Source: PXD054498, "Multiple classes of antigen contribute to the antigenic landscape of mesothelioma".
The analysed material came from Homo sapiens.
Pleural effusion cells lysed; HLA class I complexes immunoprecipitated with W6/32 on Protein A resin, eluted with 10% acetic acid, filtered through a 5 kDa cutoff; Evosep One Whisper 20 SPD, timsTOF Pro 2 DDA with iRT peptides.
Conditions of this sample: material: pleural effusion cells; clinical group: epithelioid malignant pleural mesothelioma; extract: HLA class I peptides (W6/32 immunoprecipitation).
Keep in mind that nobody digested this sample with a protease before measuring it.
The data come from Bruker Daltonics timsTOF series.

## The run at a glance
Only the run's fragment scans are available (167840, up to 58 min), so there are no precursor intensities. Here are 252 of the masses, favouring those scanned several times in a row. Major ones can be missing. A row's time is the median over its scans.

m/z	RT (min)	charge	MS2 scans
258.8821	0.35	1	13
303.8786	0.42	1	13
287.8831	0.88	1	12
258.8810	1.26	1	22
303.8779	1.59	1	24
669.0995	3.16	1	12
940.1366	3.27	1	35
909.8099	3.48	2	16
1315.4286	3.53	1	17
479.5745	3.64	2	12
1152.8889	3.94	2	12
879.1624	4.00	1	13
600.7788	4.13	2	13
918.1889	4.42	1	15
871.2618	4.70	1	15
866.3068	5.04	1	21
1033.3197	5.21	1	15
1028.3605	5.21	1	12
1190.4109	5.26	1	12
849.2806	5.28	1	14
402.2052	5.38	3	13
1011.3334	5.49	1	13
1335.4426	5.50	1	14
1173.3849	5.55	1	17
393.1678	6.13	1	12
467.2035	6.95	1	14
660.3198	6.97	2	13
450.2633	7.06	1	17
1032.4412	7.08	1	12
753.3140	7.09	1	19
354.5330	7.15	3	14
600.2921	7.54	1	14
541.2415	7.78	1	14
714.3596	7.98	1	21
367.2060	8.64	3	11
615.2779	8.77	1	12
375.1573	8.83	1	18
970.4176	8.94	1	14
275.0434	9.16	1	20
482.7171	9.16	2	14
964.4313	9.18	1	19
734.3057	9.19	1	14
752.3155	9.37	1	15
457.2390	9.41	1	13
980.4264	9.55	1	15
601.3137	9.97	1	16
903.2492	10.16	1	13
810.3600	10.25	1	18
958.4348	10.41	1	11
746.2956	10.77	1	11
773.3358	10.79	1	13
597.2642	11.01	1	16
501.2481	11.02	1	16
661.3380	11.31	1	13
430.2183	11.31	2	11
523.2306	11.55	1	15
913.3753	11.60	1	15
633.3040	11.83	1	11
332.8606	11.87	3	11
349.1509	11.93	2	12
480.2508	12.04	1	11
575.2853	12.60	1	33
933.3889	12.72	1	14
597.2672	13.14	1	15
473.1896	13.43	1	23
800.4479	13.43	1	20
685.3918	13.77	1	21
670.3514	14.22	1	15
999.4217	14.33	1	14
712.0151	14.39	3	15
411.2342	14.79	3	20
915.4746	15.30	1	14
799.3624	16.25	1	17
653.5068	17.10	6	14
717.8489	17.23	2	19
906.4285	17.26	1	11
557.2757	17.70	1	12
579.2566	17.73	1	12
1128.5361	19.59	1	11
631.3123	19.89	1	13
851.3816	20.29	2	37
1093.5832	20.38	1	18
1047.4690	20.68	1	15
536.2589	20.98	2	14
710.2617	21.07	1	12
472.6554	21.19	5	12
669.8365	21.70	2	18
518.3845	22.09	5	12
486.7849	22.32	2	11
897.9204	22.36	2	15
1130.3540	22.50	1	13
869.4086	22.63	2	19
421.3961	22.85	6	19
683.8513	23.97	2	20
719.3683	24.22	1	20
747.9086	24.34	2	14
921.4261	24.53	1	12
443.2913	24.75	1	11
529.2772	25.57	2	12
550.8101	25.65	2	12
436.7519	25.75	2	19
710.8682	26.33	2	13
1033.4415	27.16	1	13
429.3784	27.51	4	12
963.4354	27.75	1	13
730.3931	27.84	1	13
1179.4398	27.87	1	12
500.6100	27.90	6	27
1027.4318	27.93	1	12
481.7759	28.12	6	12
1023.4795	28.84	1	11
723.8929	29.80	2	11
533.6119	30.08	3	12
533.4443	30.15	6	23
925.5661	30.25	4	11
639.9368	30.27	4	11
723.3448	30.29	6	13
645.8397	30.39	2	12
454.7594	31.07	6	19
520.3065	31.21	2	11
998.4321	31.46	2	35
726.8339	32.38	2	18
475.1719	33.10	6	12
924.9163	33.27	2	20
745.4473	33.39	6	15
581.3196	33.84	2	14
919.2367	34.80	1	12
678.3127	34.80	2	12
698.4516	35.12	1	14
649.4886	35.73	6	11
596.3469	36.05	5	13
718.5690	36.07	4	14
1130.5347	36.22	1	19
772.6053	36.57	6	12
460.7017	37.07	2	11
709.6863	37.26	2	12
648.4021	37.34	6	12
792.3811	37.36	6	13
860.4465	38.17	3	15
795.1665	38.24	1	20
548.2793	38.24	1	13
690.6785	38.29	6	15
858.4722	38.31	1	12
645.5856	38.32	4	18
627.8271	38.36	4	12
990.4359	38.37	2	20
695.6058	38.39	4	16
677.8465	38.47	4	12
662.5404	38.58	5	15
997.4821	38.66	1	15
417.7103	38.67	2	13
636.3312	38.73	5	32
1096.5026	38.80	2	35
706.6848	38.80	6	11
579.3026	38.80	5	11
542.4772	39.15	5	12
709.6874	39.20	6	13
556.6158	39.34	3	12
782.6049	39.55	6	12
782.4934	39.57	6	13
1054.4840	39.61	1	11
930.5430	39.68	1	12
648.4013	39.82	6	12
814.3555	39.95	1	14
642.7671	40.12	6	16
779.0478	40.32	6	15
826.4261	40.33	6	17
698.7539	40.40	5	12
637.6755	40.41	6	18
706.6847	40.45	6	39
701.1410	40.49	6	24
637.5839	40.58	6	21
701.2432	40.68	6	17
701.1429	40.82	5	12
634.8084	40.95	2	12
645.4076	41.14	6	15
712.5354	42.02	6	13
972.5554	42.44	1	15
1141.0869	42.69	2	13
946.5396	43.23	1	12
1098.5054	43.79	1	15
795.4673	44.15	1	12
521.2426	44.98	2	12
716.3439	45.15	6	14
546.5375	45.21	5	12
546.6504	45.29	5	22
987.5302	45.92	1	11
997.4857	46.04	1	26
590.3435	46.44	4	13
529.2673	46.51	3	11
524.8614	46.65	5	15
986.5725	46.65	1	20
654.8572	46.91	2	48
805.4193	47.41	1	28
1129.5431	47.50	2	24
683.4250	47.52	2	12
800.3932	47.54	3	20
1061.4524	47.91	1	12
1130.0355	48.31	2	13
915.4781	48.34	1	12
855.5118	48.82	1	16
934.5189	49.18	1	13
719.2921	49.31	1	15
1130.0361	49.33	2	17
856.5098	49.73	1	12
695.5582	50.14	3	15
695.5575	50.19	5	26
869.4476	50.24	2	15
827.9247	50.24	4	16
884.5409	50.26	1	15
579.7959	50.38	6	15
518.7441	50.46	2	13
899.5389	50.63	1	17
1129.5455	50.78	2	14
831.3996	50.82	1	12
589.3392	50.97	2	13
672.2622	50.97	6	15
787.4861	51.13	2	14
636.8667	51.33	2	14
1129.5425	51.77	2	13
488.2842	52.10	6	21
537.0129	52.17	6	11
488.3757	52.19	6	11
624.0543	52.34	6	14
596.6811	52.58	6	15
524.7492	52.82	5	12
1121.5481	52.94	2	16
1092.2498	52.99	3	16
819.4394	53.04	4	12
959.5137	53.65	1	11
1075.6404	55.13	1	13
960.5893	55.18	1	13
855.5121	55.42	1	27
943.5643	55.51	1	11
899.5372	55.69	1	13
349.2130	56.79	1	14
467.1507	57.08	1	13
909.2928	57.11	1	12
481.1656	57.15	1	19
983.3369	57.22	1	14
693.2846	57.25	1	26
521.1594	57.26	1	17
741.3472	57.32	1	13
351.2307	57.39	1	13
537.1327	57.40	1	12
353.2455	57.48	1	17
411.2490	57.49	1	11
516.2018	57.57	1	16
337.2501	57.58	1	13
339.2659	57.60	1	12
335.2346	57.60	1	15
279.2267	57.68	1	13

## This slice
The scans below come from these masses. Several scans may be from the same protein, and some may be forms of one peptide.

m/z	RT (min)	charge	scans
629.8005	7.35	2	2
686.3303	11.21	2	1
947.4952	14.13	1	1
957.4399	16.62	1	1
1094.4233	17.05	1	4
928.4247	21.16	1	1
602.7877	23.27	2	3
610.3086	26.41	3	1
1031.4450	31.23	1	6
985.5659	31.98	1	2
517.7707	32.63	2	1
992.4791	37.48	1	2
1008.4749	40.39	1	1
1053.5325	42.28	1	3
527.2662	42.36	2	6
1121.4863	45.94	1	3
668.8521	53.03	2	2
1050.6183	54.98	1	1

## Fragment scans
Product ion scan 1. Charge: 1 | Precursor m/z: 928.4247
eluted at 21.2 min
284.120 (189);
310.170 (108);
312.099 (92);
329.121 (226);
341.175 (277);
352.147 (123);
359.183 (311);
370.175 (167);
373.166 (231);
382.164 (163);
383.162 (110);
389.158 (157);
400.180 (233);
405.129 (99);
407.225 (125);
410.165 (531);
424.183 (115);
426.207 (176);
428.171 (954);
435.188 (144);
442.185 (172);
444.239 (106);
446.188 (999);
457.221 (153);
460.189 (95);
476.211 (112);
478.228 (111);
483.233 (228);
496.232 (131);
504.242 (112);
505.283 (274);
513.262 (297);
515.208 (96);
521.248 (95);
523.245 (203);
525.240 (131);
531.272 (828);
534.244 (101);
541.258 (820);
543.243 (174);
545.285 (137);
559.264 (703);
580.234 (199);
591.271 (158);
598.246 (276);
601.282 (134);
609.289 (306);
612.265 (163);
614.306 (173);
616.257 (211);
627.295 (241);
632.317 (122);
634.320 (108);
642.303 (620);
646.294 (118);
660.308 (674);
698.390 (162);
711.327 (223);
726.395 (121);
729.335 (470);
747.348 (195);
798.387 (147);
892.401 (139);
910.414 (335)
Top hit: DSVSGITSY, very strong, 99%
Source protein: Apoptotic protease-activating factor 1 (APAF1, O14727)
Fragment matches:
- 352.147: y3-H2O
- 370.175: y3
- 389.158: b4
- 428.171: b5-H2O
- 446.188: b5
- 483.233: y4
- 531.272: a6
- 541.258: b6-H2O
- 559.264: b6
- 609.289: y6-H2O
- 627.295: y6
- 632.317: a7
- 642.303: b7-H2O
- 660.308: b7
- 726.395: y7
- 729.335: b8-H2O
- 747.348: b8
- 910.414: precursor-H2O

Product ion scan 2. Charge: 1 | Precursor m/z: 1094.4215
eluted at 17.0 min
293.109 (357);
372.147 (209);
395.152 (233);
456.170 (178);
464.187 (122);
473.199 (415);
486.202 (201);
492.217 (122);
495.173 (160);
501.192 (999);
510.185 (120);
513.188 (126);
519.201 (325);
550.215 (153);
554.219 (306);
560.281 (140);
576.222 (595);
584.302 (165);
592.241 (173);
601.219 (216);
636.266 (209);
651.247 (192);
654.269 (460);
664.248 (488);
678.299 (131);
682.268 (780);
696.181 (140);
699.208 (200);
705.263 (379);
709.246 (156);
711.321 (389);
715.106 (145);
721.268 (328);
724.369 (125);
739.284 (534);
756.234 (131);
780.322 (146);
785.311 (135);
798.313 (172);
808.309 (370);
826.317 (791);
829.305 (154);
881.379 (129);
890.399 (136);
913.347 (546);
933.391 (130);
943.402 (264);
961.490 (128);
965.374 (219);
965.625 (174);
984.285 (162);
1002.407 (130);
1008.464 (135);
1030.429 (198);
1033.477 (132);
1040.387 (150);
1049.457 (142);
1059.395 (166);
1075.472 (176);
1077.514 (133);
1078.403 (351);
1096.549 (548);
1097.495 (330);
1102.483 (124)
Top hit: EPYEYGSSY, very strong, 99%
Source protein: Paternally-expressed gene 3 protein (PEG3, Q9GZU2)
Fragment matches:
- 395.152: y4-H2O
- 456.170: internal YEY
- 501.192: b4-H2O
- 513.188: internal YEYG
- 519.201: b4
- 576.222: y5
- 654.269: a5
- 664.248: b5-H2O
- 682.268: b5
- 705.263: y6
- 721.268: b6-H2O
- 739.284: b6
- 798.313: a7
- 808.309: b7-H2O
- 826.317: b7
- 913.347: b8
- 965.374: y8

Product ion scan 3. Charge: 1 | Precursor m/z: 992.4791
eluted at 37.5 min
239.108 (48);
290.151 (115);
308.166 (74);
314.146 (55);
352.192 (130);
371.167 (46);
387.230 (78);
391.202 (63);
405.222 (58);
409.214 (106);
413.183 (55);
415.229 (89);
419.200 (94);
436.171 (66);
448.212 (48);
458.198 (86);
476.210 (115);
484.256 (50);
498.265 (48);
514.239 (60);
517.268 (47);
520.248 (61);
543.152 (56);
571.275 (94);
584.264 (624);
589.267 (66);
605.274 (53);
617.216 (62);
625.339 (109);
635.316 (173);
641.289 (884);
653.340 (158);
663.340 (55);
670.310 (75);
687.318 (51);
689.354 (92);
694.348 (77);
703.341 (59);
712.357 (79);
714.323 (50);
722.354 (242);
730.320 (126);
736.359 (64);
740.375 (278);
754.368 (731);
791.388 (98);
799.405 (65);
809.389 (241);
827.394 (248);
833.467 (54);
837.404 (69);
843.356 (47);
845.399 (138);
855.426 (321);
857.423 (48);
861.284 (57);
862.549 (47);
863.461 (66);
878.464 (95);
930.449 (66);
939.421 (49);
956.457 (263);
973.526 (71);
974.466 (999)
Top hit: HTIGPFSSF, very strong, 99%
Source protein: Tubulin polyglutamylase TTLL5 (TTLL5, Q6EMB2)
Fragment matches:
- 239.108: b2
- 352.192: b3
- 391.202: b4-H2O
- 409.214: b4
- 415.229: internal IGPF
- 584.264: y5
- 625.339: a6
- 635.316: b6-H2O
- 641.289: y6
- 653.340: b6
- 722.354: b7-H2O
- 736.359: y7-H2O
- 740.375: b7
- 754.368: y7
- 799.405: a8
- 809.389: b8-H2O
- 827.394: b8
- 837.404: y8-H2O
- 855.426: y8
- 974.466: precursor-H2O

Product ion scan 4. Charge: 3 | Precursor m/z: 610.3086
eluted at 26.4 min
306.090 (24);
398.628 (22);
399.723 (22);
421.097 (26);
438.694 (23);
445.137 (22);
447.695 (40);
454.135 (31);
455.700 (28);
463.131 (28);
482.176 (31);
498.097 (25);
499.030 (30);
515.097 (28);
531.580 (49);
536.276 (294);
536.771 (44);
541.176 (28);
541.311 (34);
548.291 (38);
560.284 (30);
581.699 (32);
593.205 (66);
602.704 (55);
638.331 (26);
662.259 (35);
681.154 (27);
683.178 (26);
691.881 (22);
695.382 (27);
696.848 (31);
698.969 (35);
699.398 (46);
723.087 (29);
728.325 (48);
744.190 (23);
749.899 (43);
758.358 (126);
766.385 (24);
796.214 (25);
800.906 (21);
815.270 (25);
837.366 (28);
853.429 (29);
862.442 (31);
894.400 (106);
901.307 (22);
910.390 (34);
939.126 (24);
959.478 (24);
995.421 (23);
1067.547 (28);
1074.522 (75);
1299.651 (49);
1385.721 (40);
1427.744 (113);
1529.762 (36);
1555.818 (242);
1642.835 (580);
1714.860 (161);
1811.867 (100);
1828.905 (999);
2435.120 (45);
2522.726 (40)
Top hit: DASGAKLDYRRYAETL, strong, 90%
Source protein: eIF5-mimic protein 2 (BZW1, Q7L1Q6)
Fragment matches:
- 536.276: y8++
- 536.771: y8++ isotope
- 548.291: y14+++
- 749.899: y12++
- 758.358: b8
- 1299.651: y10
- 1427.744: y11
- 1555.818: y13
- 1642.835: y14
- 1828.905: precursor

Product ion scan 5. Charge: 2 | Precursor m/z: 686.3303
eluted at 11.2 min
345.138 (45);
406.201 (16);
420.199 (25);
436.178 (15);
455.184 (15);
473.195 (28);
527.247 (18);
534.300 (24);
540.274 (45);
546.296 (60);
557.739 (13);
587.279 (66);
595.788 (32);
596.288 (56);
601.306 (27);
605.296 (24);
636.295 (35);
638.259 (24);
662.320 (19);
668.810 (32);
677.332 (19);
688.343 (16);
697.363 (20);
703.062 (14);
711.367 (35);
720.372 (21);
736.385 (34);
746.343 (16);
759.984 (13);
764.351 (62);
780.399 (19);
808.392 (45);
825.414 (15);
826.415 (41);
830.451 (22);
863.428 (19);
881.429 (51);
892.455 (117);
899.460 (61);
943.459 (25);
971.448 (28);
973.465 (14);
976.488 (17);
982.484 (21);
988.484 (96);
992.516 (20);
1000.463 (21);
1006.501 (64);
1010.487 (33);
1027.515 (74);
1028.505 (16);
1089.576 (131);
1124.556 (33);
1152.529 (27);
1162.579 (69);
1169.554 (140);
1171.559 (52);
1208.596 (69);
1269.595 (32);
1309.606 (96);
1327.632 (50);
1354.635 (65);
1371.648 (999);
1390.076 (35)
Top hit: TTYNKKYQYY, very strong, 99%
Source protein: Phospholipase A2, membrane associated (PLA2G2A, P14555)
Fragment matches:
- 345.138: y2
- 406.201: internal YNK
- 455.184: y3-H2O
- 473.195: y3
- 534.300: internal YNKK
- 587.279: b9-NH3++
- 595.788: b9++
- 677.332: precursor-H2O++
- 736.385: b6
- 764.351: y5
- 881.429: b7-H2O
- 892.455: y6
- 899.460: b7
- 1006.501: y7
- 1010.487: b8-NH3
- 1027.515: b8
- 1028.505: b8 isotope
- 1152.529: y8-NH3
- 1169.554: y8
- 1371.648: precursor

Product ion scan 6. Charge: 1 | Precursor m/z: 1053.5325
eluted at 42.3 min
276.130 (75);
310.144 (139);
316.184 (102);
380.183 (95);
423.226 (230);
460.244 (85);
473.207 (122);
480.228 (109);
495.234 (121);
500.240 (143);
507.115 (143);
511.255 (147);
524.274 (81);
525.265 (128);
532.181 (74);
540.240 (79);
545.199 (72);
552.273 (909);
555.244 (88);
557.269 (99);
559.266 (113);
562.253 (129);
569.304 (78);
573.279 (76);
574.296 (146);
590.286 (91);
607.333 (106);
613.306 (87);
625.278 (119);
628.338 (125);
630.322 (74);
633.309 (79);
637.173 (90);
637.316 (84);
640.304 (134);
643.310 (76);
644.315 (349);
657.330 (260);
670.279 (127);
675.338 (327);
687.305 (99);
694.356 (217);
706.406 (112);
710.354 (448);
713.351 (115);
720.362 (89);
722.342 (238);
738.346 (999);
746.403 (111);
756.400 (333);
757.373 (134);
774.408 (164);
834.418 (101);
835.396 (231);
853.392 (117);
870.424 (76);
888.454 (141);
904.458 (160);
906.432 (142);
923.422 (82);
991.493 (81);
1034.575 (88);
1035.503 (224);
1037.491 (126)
Top hit: THALEWPSL, strong, 95%
Source protein: Histone-binding protein RBBP4 (RBBP4, Q09028)
Fragment matches:
- 310.144: b3
- 316.184: y3
- 423.226: b4
- 500.240: internal ALEW
- 524.274: a5
- 552.273: b5
- 613.306: y5-H2O
- 710.354: a6
- 720.362: b6-H2O
- 738.346: b6
- 835.396: b7
- 1035.503: precursor-H2O
Likely interfering peptide: LAFQNTVNF/1 at m/z 1053.54, with b4 460.244, b5 574.296, b6 675.338, y6 722.342, b7 774.408, b8 888.454

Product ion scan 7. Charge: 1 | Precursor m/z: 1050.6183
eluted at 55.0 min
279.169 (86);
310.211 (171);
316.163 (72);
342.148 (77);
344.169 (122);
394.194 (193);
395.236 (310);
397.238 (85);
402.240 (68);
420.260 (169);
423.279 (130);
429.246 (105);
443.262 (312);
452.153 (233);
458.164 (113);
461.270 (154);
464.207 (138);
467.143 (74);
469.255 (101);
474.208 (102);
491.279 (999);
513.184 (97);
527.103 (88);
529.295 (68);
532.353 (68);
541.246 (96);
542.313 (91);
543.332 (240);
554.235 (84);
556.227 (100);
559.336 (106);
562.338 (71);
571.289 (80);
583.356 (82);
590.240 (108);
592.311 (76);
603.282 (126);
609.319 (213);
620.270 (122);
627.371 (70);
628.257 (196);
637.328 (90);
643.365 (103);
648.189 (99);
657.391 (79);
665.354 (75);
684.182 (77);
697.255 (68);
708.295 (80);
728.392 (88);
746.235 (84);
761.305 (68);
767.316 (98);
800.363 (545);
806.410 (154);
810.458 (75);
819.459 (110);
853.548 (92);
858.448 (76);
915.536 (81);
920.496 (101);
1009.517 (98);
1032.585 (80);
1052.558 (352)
Top hit: LIFSVPIVY, strong, 90%
Source protein: Reticulon-3 (RTN3, O95197)
Fragment matches:
- 443.262: b4-H2O
- 461.270: b4
- 491.279: y4
- 542.313: b5-H2O
- 657.391: b6
- 1032.585: precursor-H2O

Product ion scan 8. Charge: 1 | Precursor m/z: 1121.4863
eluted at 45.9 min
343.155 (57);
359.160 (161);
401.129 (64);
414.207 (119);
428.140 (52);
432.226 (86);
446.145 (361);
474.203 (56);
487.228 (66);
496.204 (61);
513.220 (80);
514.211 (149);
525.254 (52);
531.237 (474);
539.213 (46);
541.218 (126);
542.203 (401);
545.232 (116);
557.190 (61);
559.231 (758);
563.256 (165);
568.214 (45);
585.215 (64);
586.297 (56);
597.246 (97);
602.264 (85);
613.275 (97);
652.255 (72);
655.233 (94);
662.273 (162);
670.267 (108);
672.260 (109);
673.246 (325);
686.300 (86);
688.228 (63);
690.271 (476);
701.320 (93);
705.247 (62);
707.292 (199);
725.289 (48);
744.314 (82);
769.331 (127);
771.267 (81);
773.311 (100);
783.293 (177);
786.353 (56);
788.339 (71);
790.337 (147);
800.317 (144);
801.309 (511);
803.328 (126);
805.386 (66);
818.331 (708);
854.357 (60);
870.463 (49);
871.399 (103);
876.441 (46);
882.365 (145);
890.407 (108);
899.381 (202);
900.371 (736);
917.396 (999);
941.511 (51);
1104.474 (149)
Top hit: SEDNIMQVW, very strong, 99%
Source protein: Histone-binding protein RBBP4 (RBBP4, Q09028)
Fragment matches:
- 343.155: internal DNI
- 414.207: y3-H2O
- 428.140: b4-H2O
- 432.226: y3
- 446.145: b4
- 474.203: internal DNIM
- 487.228: internal NIMQ
- 531.237: a5
- 541.218: b5-H2O
- 542.203: b5-NH3
- 559.231: b5
- 563.256: y4
- 662.273: a6
- 672.260: b6-H2O
- 673.246: b6-NH3
- 690.271: b6
- 790.337: a7
- 800.317: b7-H2O
- 801.309: b7-NH3
- 818.331: b7
- 899.381: b8-H2O
- 900.371: b8-NH3
- 917.396: b8
- 1104.474: precursor-NH3

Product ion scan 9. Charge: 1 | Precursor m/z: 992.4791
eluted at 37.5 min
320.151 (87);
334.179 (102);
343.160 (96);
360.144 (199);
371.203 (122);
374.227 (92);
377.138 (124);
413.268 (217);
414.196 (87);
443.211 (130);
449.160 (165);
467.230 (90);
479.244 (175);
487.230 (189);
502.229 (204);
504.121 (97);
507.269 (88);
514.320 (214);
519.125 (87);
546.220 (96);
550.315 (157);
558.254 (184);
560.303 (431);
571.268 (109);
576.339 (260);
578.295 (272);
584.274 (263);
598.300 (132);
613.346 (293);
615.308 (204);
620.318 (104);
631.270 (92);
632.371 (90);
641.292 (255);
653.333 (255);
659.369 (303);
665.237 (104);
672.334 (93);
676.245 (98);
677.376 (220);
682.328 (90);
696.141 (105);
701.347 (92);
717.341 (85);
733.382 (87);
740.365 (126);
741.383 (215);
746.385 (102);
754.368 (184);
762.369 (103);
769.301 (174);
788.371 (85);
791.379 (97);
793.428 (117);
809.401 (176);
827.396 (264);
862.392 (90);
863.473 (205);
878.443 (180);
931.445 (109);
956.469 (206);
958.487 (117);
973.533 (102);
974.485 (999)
The same precursor as scan 3 and at about the same time. Recurring here: scan 3's b6, b7, b8, y6 and y7.
Top hit: HTIGPFSSF, very strong, 99%
Source protein: Tubulin polyglutamylase TTLL5 (TTLL5, Q6EMB2)
Fragment matches:
- 641.292: y6
- 653.333: b6
- 740.365: b7
- 754.368: y7
- 827.396: b8

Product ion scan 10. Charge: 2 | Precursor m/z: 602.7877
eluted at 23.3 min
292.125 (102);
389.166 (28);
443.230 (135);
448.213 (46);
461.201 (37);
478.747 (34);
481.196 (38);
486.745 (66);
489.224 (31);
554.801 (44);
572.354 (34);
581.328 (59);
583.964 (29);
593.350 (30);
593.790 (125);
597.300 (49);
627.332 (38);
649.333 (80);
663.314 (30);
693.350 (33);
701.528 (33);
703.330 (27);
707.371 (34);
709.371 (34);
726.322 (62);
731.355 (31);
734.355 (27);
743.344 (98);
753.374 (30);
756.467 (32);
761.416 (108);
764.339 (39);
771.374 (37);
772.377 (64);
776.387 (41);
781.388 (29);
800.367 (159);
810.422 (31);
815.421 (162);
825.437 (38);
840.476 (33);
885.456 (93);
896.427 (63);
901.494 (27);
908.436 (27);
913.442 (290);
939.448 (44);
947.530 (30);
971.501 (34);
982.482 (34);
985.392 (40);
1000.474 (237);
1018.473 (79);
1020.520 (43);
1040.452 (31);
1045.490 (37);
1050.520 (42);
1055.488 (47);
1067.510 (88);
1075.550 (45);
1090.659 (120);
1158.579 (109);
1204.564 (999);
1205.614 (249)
Top hit: HQKEGYGLSW, very strong, 99%
Source protein: Histone-binding protein RBBP4 (RBBP4, Q09028) (or a close relative)
Fragment matches:
- 292.125: y2
- 448.213: b8-H2O++
- 593.790: precursor-H2O++
- 726.322: b6-NH3
- 743.344: b6
- 772.377: a7
- 800.367: b7
- 885.456: a8
- 896.427: b8-NH3
- 913.442: b8
- 939.448: y8
- 982.482: b9-H2O
- 1000.474: b9
- 1067.510: y9
- 1204.564: precursor

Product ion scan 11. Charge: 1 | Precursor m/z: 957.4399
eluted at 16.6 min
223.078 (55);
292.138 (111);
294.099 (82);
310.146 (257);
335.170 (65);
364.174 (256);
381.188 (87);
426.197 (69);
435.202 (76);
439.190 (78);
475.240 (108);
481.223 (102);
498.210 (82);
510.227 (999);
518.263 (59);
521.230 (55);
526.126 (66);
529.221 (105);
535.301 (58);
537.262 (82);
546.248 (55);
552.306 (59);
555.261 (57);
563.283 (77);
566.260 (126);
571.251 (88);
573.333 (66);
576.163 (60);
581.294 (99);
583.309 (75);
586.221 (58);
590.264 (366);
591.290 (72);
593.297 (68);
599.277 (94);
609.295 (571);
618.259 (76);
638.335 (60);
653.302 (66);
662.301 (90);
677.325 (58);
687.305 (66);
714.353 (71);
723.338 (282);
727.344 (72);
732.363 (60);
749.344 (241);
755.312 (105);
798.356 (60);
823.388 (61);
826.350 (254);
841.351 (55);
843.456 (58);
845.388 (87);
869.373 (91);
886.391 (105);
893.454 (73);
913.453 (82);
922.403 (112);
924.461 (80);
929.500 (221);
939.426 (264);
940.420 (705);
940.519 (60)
Top hit: AHTAEVNCL, very strong, 99%
Source protein: Histone-binding protein RBBP4 (RBBP4, Q09028) (or a close relative)
Fragment matches:
- 310.146: b3
- 381.188: b4
- 439.190: internal HTAE
- 510.227: b5
- 581.294: a6
- 591.290: b6-H2O
- 609.295: b6
- 723.338: b7
- 749.344: y7
- 798.356: a8
- 826.350: b8
- 869.373: y8-NH3
- 886.391: y8
- 939.426: precursor-H2O
- 940.420: precursor-NH3

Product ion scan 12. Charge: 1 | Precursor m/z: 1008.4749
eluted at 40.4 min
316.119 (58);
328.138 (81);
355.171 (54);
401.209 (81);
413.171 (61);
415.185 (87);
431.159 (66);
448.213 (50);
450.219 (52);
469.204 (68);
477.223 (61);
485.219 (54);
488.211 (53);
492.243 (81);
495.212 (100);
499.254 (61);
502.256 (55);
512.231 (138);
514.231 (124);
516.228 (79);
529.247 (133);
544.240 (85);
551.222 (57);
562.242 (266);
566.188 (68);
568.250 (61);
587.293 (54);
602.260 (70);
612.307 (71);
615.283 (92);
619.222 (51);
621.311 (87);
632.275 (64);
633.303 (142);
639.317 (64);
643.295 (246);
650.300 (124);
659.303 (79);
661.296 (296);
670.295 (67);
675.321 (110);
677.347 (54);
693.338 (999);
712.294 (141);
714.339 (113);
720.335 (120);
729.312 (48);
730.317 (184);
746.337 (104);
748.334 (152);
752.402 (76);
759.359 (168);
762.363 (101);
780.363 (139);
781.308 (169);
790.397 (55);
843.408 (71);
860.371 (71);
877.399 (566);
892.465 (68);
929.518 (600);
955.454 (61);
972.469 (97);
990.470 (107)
Top hit: MPSPTFSEL, strong, 90%
Source protein: Paternally-expressed gene 3 protein (PEG3, Q9GZU2)
Fragment matches:
- 316.119: b3
- 413.171: b4
- 477.223: y4-H2O
- 514.231: b5
- 562.242: internal PTFSE
- 633.303: a6
- 643.295: b6-H2O
- 661.296: b6
- 675.321: y6-H2O
- 693.338: y6
- 720.335: a7
- 730.317: b7-H2O
- 748.334: b7
- 762.363: y7-H2O
- 780.363: y7
- 877.399: b8
- 990.470: precursor-H2O

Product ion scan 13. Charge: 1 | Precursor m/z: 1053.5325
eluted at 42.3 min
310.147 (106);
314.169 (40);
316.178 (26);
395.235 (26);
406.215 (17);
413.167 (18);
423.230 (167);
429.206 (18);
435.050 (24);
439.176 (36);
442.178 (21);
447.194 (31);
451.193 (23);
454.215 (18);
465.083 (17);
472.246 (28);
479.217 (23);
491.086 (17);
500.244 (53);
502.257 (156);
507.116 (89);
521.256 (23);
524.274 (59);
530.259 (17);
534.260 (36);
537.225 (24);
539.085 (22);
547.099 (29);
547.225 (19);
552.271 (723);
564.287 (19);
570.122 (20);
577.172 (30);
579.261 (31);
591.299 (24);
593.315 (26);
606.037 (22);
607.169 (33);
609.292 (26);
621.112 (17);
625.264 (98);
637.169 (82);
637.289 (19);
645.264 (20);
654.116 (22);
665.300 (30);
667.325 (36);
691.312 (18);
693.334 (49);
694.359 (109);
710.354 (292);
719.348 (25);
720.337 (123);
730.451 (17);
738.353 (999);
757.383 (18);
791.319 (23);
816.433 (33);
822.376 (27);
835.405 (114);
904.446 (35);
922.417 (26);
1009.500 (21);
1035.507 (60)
The same precursor as scan 6 and at about the same time. Shared peaks include scan 6's b3, b4, b5, b6, b7 and y3.
Top hit: THALEWPSL, very strong, 99%
Source protein: Histone-binding protein RBBP4 (RBBP4, Q09028)
Fragment matches:
- 310.147: b3
- 314.169: internal ALE
- 316.178: y3
- 395.235: a4
- 423.230: b4
- 429.206: internal LEW
- 500.244: internal ALEW
- 502.257: y4
- 524.274: a5
- 534.260: b5-H2O
- 552.271: b5
- 710.354: a6
- 720.337: b6-H2O
- 738.353: b6
- 835.405: b7
- 904.446: b8-H2O
- 922.417: b8
- 1035.507: precursor-H2O

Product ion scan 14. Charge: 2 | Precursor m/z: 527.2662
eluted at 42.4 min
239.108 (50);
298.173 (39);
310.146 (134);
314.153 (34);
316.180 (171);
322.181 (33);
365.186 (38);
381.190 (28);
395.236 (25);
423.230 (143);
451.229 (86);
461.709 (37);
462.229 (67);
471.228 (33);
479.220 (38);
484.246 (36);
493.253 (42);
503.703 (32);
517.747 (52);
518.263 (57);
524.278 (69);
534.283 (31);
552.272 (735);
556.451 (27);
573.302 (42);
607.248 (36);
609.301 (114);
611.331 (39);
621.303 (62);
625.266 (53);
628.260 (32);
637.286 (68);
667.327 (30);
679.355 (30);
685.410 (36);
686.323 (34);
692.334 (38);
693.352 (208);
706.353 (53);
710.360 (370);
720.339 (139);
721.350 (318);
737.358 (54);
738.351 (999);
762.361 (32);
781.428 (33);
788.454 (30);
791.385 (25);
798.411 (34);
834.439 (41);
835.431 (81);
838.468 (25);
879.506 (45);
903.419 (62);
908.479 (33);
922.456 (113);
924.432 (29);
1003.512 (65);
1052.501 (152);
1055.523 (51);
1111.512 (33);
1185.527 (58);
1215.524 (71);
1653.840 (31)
The same neutral mass as scan 6, at another charge and at about the same time. The peaks in common include scan 6's b3, b4, b5, b6 and y3.
Top hit: THALEWPSL, very strong, 99%
Source protein: Histone-binding protein RBBP4 (RBBP4, Q09028)
Fragment matches:
- 239.108: b2
- 298.173: y3-H2O
- 310.146: b3
- 316.180: y3
- 322.181: internal HAL
- 395.236: a4
- 423.230: b4
- 451.229: internal HALE
- 461.709: b8++
- 484.246: y4-H2O
- 518.263: precursor-H2O++
- 524.278: a5
- 534.283: b5-H2O
- 552.272: b5
- 710.360: a6
- 720.339: b6-H2O
- 738.351: b6
- 835.431: b7
- 922.456: b8

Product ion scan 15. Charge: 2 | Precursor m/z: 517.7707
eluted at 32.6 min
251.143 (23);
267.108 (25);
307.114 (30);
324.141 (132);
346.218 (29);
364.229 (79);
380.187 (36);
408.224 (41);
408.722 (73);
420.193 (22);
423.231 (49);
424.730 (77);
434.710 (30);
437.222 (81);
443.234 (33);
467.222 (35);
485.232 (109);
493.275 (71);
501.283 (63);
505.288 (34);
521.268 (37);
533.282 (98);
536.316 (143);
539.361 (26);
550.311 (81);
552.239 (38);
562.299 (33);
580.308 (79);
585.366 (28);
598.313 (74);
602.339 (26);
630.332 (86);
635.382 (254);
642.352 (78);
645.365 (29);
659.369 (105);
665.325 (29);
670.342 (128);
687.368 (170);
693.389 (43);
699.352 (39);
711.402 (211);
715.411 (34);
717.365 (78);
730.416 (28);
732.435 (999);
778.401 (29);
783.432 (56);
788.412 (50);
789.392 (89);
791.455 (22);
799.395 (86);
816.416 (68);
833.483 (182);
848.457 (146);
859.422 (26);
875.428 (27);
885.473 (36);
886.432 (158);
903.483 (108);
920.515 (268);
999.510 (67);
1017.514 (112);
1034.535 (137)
Top hit: WHLLHESL, very strong, 99%
Source protein: Histone-binding protein RBBP4 (RBBP4, Q09028) (or a close relative)
Fragment matches:
- 324.141: b2
- 364.229: internal HLL
- 380.187: internal LHE
- 424.730: y7++
- 437.222: b3
- 467.222: y4-H2O
- 485.232: y4
- 493.275: internal LLHE
- 501.283: internal HLLH
- 550.311: b4
- 580.308: y5-H2O
- 598.313: y5
- 659.369: a5
- 687.368: b5
- 693.389: y6-H2O
- 711.402: y6
- 788.412: a6
- 816.416: b6
- 848.457: y7
- 1034.535: precursor

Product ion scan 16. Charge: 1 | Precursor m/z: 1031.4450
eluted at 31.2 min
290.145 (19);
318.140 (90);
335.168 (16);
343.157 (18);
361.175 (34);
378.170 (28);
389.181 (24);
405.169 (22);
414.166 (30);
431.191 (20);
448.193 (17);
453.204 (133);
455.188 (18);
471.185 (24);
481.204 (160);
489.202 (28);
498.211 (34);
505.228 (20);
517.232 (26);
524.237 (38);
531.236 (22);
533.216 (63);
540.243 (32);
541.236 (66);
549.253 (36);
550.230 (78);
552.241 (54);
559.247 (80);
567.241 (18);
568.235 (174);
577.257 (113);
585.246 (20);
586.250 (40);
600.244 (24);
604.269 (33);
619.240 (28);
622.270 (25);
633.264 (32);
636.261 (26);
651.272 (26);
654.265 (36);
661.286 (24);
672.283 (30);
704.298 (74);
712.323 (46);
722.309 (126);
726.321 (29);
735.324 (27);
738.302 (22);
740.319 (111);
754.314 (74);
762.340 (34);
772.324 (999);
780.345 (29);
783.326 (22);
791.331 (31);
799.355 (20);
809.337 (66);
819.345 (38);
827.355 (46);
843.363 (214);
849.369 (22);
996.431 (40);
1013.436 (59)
Top hit: STAPGYYSW, very strong, 99%
Source protein: Caspase-3 (CASP3, P42574)
Fragment matches:
- 318.140: internal PGY
- 389.181: internal APGY
- 414.166: internal YYS
- 455.188: y3
- 471.185: internal GYYS
- 481.204: internal PGYY
- 559.247: b6-H2O
- 568.235: internal PGYYS
- 577.257: b6
- 600.244: y4-H2O
- 712.323: a7
- 722.309: b7-H2O
- 740.319: b7
- 754.314: y6-H2O
- 772.324: y6
- 799.355: a8
- 809.337: b8-H2O
- 827.355: b8
- 843.363: y7
- 1013.436: precursor-H2O

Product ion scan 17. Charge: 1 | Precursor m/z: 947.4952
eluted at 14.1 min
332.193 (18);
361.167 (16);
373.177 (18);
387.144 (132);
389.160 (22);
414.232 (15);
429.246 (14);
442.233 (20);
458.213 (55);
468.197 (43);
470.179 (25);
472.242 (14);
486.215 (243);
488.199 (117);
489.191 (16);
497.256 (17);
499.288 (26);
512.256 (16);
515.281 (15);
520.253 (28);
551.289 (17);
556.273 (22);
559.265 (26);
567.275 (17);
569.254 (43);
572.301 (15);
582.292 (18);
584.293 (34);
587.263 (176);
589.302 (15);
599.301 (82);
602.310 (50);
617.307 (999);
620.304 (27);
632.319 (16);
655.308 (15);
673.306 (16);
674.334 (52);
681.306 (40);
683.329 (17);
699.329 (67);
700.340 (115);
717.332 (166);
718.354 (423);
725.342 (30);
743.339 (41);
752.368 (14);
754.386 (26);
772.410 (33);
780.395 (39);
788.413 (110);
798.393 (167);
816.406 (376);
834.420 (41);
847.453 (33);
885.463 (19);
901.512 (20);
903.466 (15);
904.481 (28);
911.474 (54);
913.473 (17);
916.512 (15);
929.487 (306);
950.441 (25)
Top hit: TKTPSSDVL, very strong, 99%
Source protein: Histone-binding protein RBBP4 (RBBP4, Q09028) (or a close relative)
Fragment matches:
- 387.144: internal PSSD
- 389.160: internal SSDV
- 414.232: internal KTPS
- 486.215: internal PSSDV
- 497.256: b5-H2O
- 515.281: b5
- 520.253: y5
- 584.293: b6-H2O
- 599.301: y6-H2O
- 602.310: b6
- 617.307: y6
- 699.329: b7-H2O
- 700.340: y7-H2O
- 717.332: b7
- 718.354: y7
- 788.413: a8
- 798.393: b8-H2O
- 816.406: b8
- 929.487: precursor-H2O

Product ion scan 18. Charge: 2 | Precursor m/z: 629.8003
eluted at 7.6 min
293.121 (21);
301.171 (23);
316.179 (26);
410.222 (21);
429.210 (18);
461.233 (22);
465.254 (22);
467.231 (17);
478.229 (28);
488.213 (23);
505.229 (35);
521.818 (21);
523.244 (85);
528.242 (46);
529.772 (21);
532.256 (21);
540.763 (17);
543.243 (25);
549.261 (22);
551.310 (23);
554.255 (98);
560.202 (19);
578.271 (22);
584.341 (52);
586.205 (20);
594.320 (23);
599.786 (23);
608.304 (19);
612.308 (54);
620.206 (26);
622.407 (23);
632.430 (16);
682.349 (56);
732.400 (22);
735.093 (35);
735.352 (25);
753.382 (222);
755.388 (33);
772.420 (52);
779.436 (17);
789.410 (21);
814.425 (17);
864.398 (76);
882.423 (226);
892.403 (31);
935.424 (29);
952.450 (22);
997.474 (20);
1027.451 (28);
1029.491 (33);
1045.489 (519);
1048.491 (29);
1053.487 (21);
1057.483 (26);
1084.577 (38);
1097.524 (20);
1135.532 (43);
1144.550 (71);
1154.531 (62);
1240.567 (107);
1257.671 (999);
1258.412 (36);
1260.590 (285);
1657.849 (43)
Top hit: NVYEAKSYER, very strong, 99%
Source protein: Paternally-expressed gene 3 protein (PEG3, Q9GZU2)
Fragment matches:
- 467.231: y3
- 478.229: b8++
- 488.213: b4-H2O
- 523.244: y8++
- 554.255: y4
- 682.349: y5
- 753.382: y6
- 864.398: y7-H2O
- 882.423: y7
- 1045.489: y8
- 1144.550: y9

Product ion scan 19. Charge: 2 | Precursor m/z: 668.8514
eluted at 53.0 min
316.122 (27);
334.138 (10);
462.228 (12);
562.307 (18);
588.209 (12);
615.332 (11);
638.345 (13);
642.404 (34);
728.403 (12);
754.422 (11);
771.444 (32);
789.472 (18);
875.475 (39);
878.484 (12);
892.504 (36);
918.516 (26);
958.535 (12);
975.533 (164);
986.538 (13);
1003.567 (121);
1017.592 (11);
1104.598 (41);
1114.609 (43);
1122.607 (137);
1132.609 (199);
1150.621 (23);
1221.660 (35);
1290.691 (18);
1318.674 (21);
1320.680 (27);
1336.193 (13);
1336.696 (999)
Top hit: DVFPRLFKEW, very strong, 99%
Source protein: Cryptochrome-2 (CRY2, Q49AN0) (or a close relative)
Fragment matches:
- 316.122: y2-H2O
- 334.138: y2
- 462.228: y3
- 615.332: b5
- 642.404: internal PRLFK
- 728.403: b6
- 771.444: internal PRLFKE
- 875.475: b7
- 878.484: y6
- 975.533: y7
- 986.538: b8-NH3
- 1003.567: b8
- 1104.598: y8-H2O
- 1114.609: b9-H2O
- 1122.607: y8
- 1132.609: b9
- 1221.660: y9
- 1336.696: precursor

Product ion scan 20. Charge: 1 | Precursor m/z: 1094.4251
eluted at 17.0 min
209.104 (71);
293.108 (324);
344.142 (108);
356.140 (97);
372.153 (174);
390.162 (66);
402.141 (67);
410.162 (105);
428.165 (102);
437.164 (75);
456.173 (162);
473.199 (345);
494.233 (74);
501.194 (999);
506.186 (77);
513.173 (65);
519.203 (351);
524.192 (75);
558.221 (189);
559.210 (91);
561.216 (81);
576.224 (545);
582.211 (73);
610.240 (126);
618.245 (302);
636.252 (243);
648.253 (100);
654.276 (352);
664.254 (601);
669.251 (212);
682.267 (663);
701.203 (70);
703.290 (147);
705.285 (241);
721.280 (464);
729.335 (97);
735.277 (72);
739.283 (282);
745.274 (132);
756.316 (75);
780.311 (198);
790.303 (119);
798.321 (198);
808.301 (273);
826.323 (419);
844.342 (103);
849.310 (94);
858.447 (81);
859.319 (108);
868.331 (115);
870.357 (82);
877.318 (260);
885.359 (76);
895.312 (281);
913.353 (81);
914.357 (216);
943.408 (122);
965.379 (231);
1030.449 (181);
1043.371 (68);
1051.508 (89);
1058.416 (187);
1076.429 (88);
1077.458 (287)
The same precursor as scan 2 and at about the same time. Shared peaks include that scan's b4, b5, b6, b7, b8, y5 and y8.
Top hit: EPYEYGSSY, very strong, 99%
Source protein: Paternally-expressed gene 3 protein (PEG3, Q9GZU2)
Fragment matches:
- 293.108: internal YE
- 356.140: y3
- 390.162: b3
- 437.164: internal EYGS
- 456.173: internal YEY
- 501.194: b4-H2O
- 519.203: b4
- 558.221: y5-H2O
- 576.224: y5
- 610.240: internal PYEYG
- 654.276: a5
- 664.254: b5-H2O
- 682.267: b5
- 721.280: b6-H2O
- 739.283: b6
- 798.321: a7
- 808.301: b7-H2O
- 826.323: b7
- 868.331: y7
- 885.359: a8
- 913.353: b8
- 965.379: y8
- 1076.429: precursor-H2O

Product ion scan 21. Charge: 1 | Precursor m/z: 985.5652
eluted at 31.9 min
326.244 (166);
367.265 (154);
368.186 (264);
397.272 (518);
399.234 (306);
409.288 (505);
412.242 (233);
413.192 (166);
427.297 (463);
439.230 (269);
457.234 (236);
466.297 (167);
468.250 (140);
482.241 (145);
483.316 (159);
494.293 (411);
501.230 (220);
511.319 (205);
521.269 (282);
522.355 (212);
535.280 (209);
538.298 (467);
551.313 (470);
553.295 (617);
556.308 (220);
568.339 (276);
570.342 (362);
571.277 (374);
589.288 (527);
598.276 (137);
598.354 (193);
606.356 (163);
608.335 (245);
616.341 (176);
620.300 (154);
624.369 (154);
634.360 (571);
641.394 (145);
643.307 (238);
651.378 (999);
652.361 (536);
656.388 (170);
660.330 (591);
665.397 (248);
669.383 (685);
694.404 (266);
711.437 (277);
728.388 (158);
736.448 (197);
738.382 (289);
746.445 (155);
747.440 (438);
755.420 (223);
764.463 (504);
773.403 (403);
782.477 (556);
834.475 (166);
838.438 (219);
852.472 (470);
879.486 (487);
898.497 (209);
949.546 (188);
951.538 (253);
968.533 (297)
Top hit: VLLANGTLNA, very strong, 98%
Source protein: eIF5-mimic protein 2 (BZW1, Q7L1Q6)
Fragment matches:
- 326.244: b3
- 397.272: b4
- 457.234: y5-H2O
- 494.293: b5-NH3
- 511.319: b5
- 551.313: b6-NH3
- 568.339: b6
- 571.277: y6-H2O
- 589.288: y6
- 641.394: a7
- 643.307: y7-NH3
- 651.378: b7-H2O
- 652.361: b7-NH3
- 660.330: y7
- 669.383: b7
- 755.420: y8-H2O
- 764.463: b8-H2O
- 773.403: y8
- 782.477: b8
- 879.486: b9-NH3
- 968.533: precursor-NH3

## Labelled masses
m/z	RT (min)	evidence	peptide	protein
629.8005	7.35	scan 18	NVYEAKSYER	PEG3
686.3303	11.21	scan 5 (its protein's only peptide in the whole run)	TTYNKKYQYY	PLA2G2A (rests on one peptide)
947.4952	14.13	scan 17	TKTPSSDVL	RBBP4 (or a close relative)
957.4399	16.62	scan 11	AHTAEVNCL	RBBP4 (or a close relative)
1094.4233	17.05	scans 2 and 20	EPYEYGSSY	PEG3
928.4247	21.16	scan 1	DSVSGITSY	APAF1
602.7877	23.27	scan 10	HQKEGYGLSW	RBBP4 (or a close relative)
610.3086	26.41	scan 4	DASGAKLDYRRYAETL	BZW1
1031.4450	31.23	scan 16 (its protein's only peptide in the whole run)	STAPGYYSW	CASP3 (rests on one peptide)
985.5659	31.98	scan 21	VLLANGTLNA	BZW1
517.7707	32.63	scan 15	WHLLHESL	RBBP4 (or a close relative)
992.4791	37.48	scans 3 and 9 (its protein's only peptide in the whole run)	HTIGPFSSF	TTLL5 (rests on one peptide)
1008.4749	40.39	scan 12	MPSPTFSEL	PEG3
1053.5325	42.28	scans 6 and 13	THALEWPSL	RBBP4
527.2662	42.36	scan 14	THALEWPSL	RBBP4
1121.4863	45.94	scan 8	SEDNIMQVW	RBBP4
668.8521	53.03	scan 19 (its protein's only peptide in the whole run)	DVFPRLFKEW	CRY2 (or a close relative) (rests on one peptide)
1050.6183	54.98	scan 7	LIFSVPIVY	RTN3

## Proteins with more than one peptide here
- Scans 2, 12, 18 and 20: 3 peptides of Paternally-expressed gene 3 protein (PEG3, Q9GZU2). These scans cover residues 545-553, 767-776 and 1307-1315 of its 1588 residues.
- Scans 4 and 21: 2 peptides of eIF5-mimic protein 2 (BZW1, Q7L1Q6). These scans cover residues 55-70 and 156-165 of its 419 residues.
- Scans 6, 8, 10, 11, 13, 14, 15 and 17: 6 peptides of Histone-binding protein RBBP4 (RBBP4, Q09028). These scans cover residues 37-45, 142-150, 176-185, 235-242, 271-279 and 394-402 of its 425 residues. 4 of the peptides could also come from a close relative.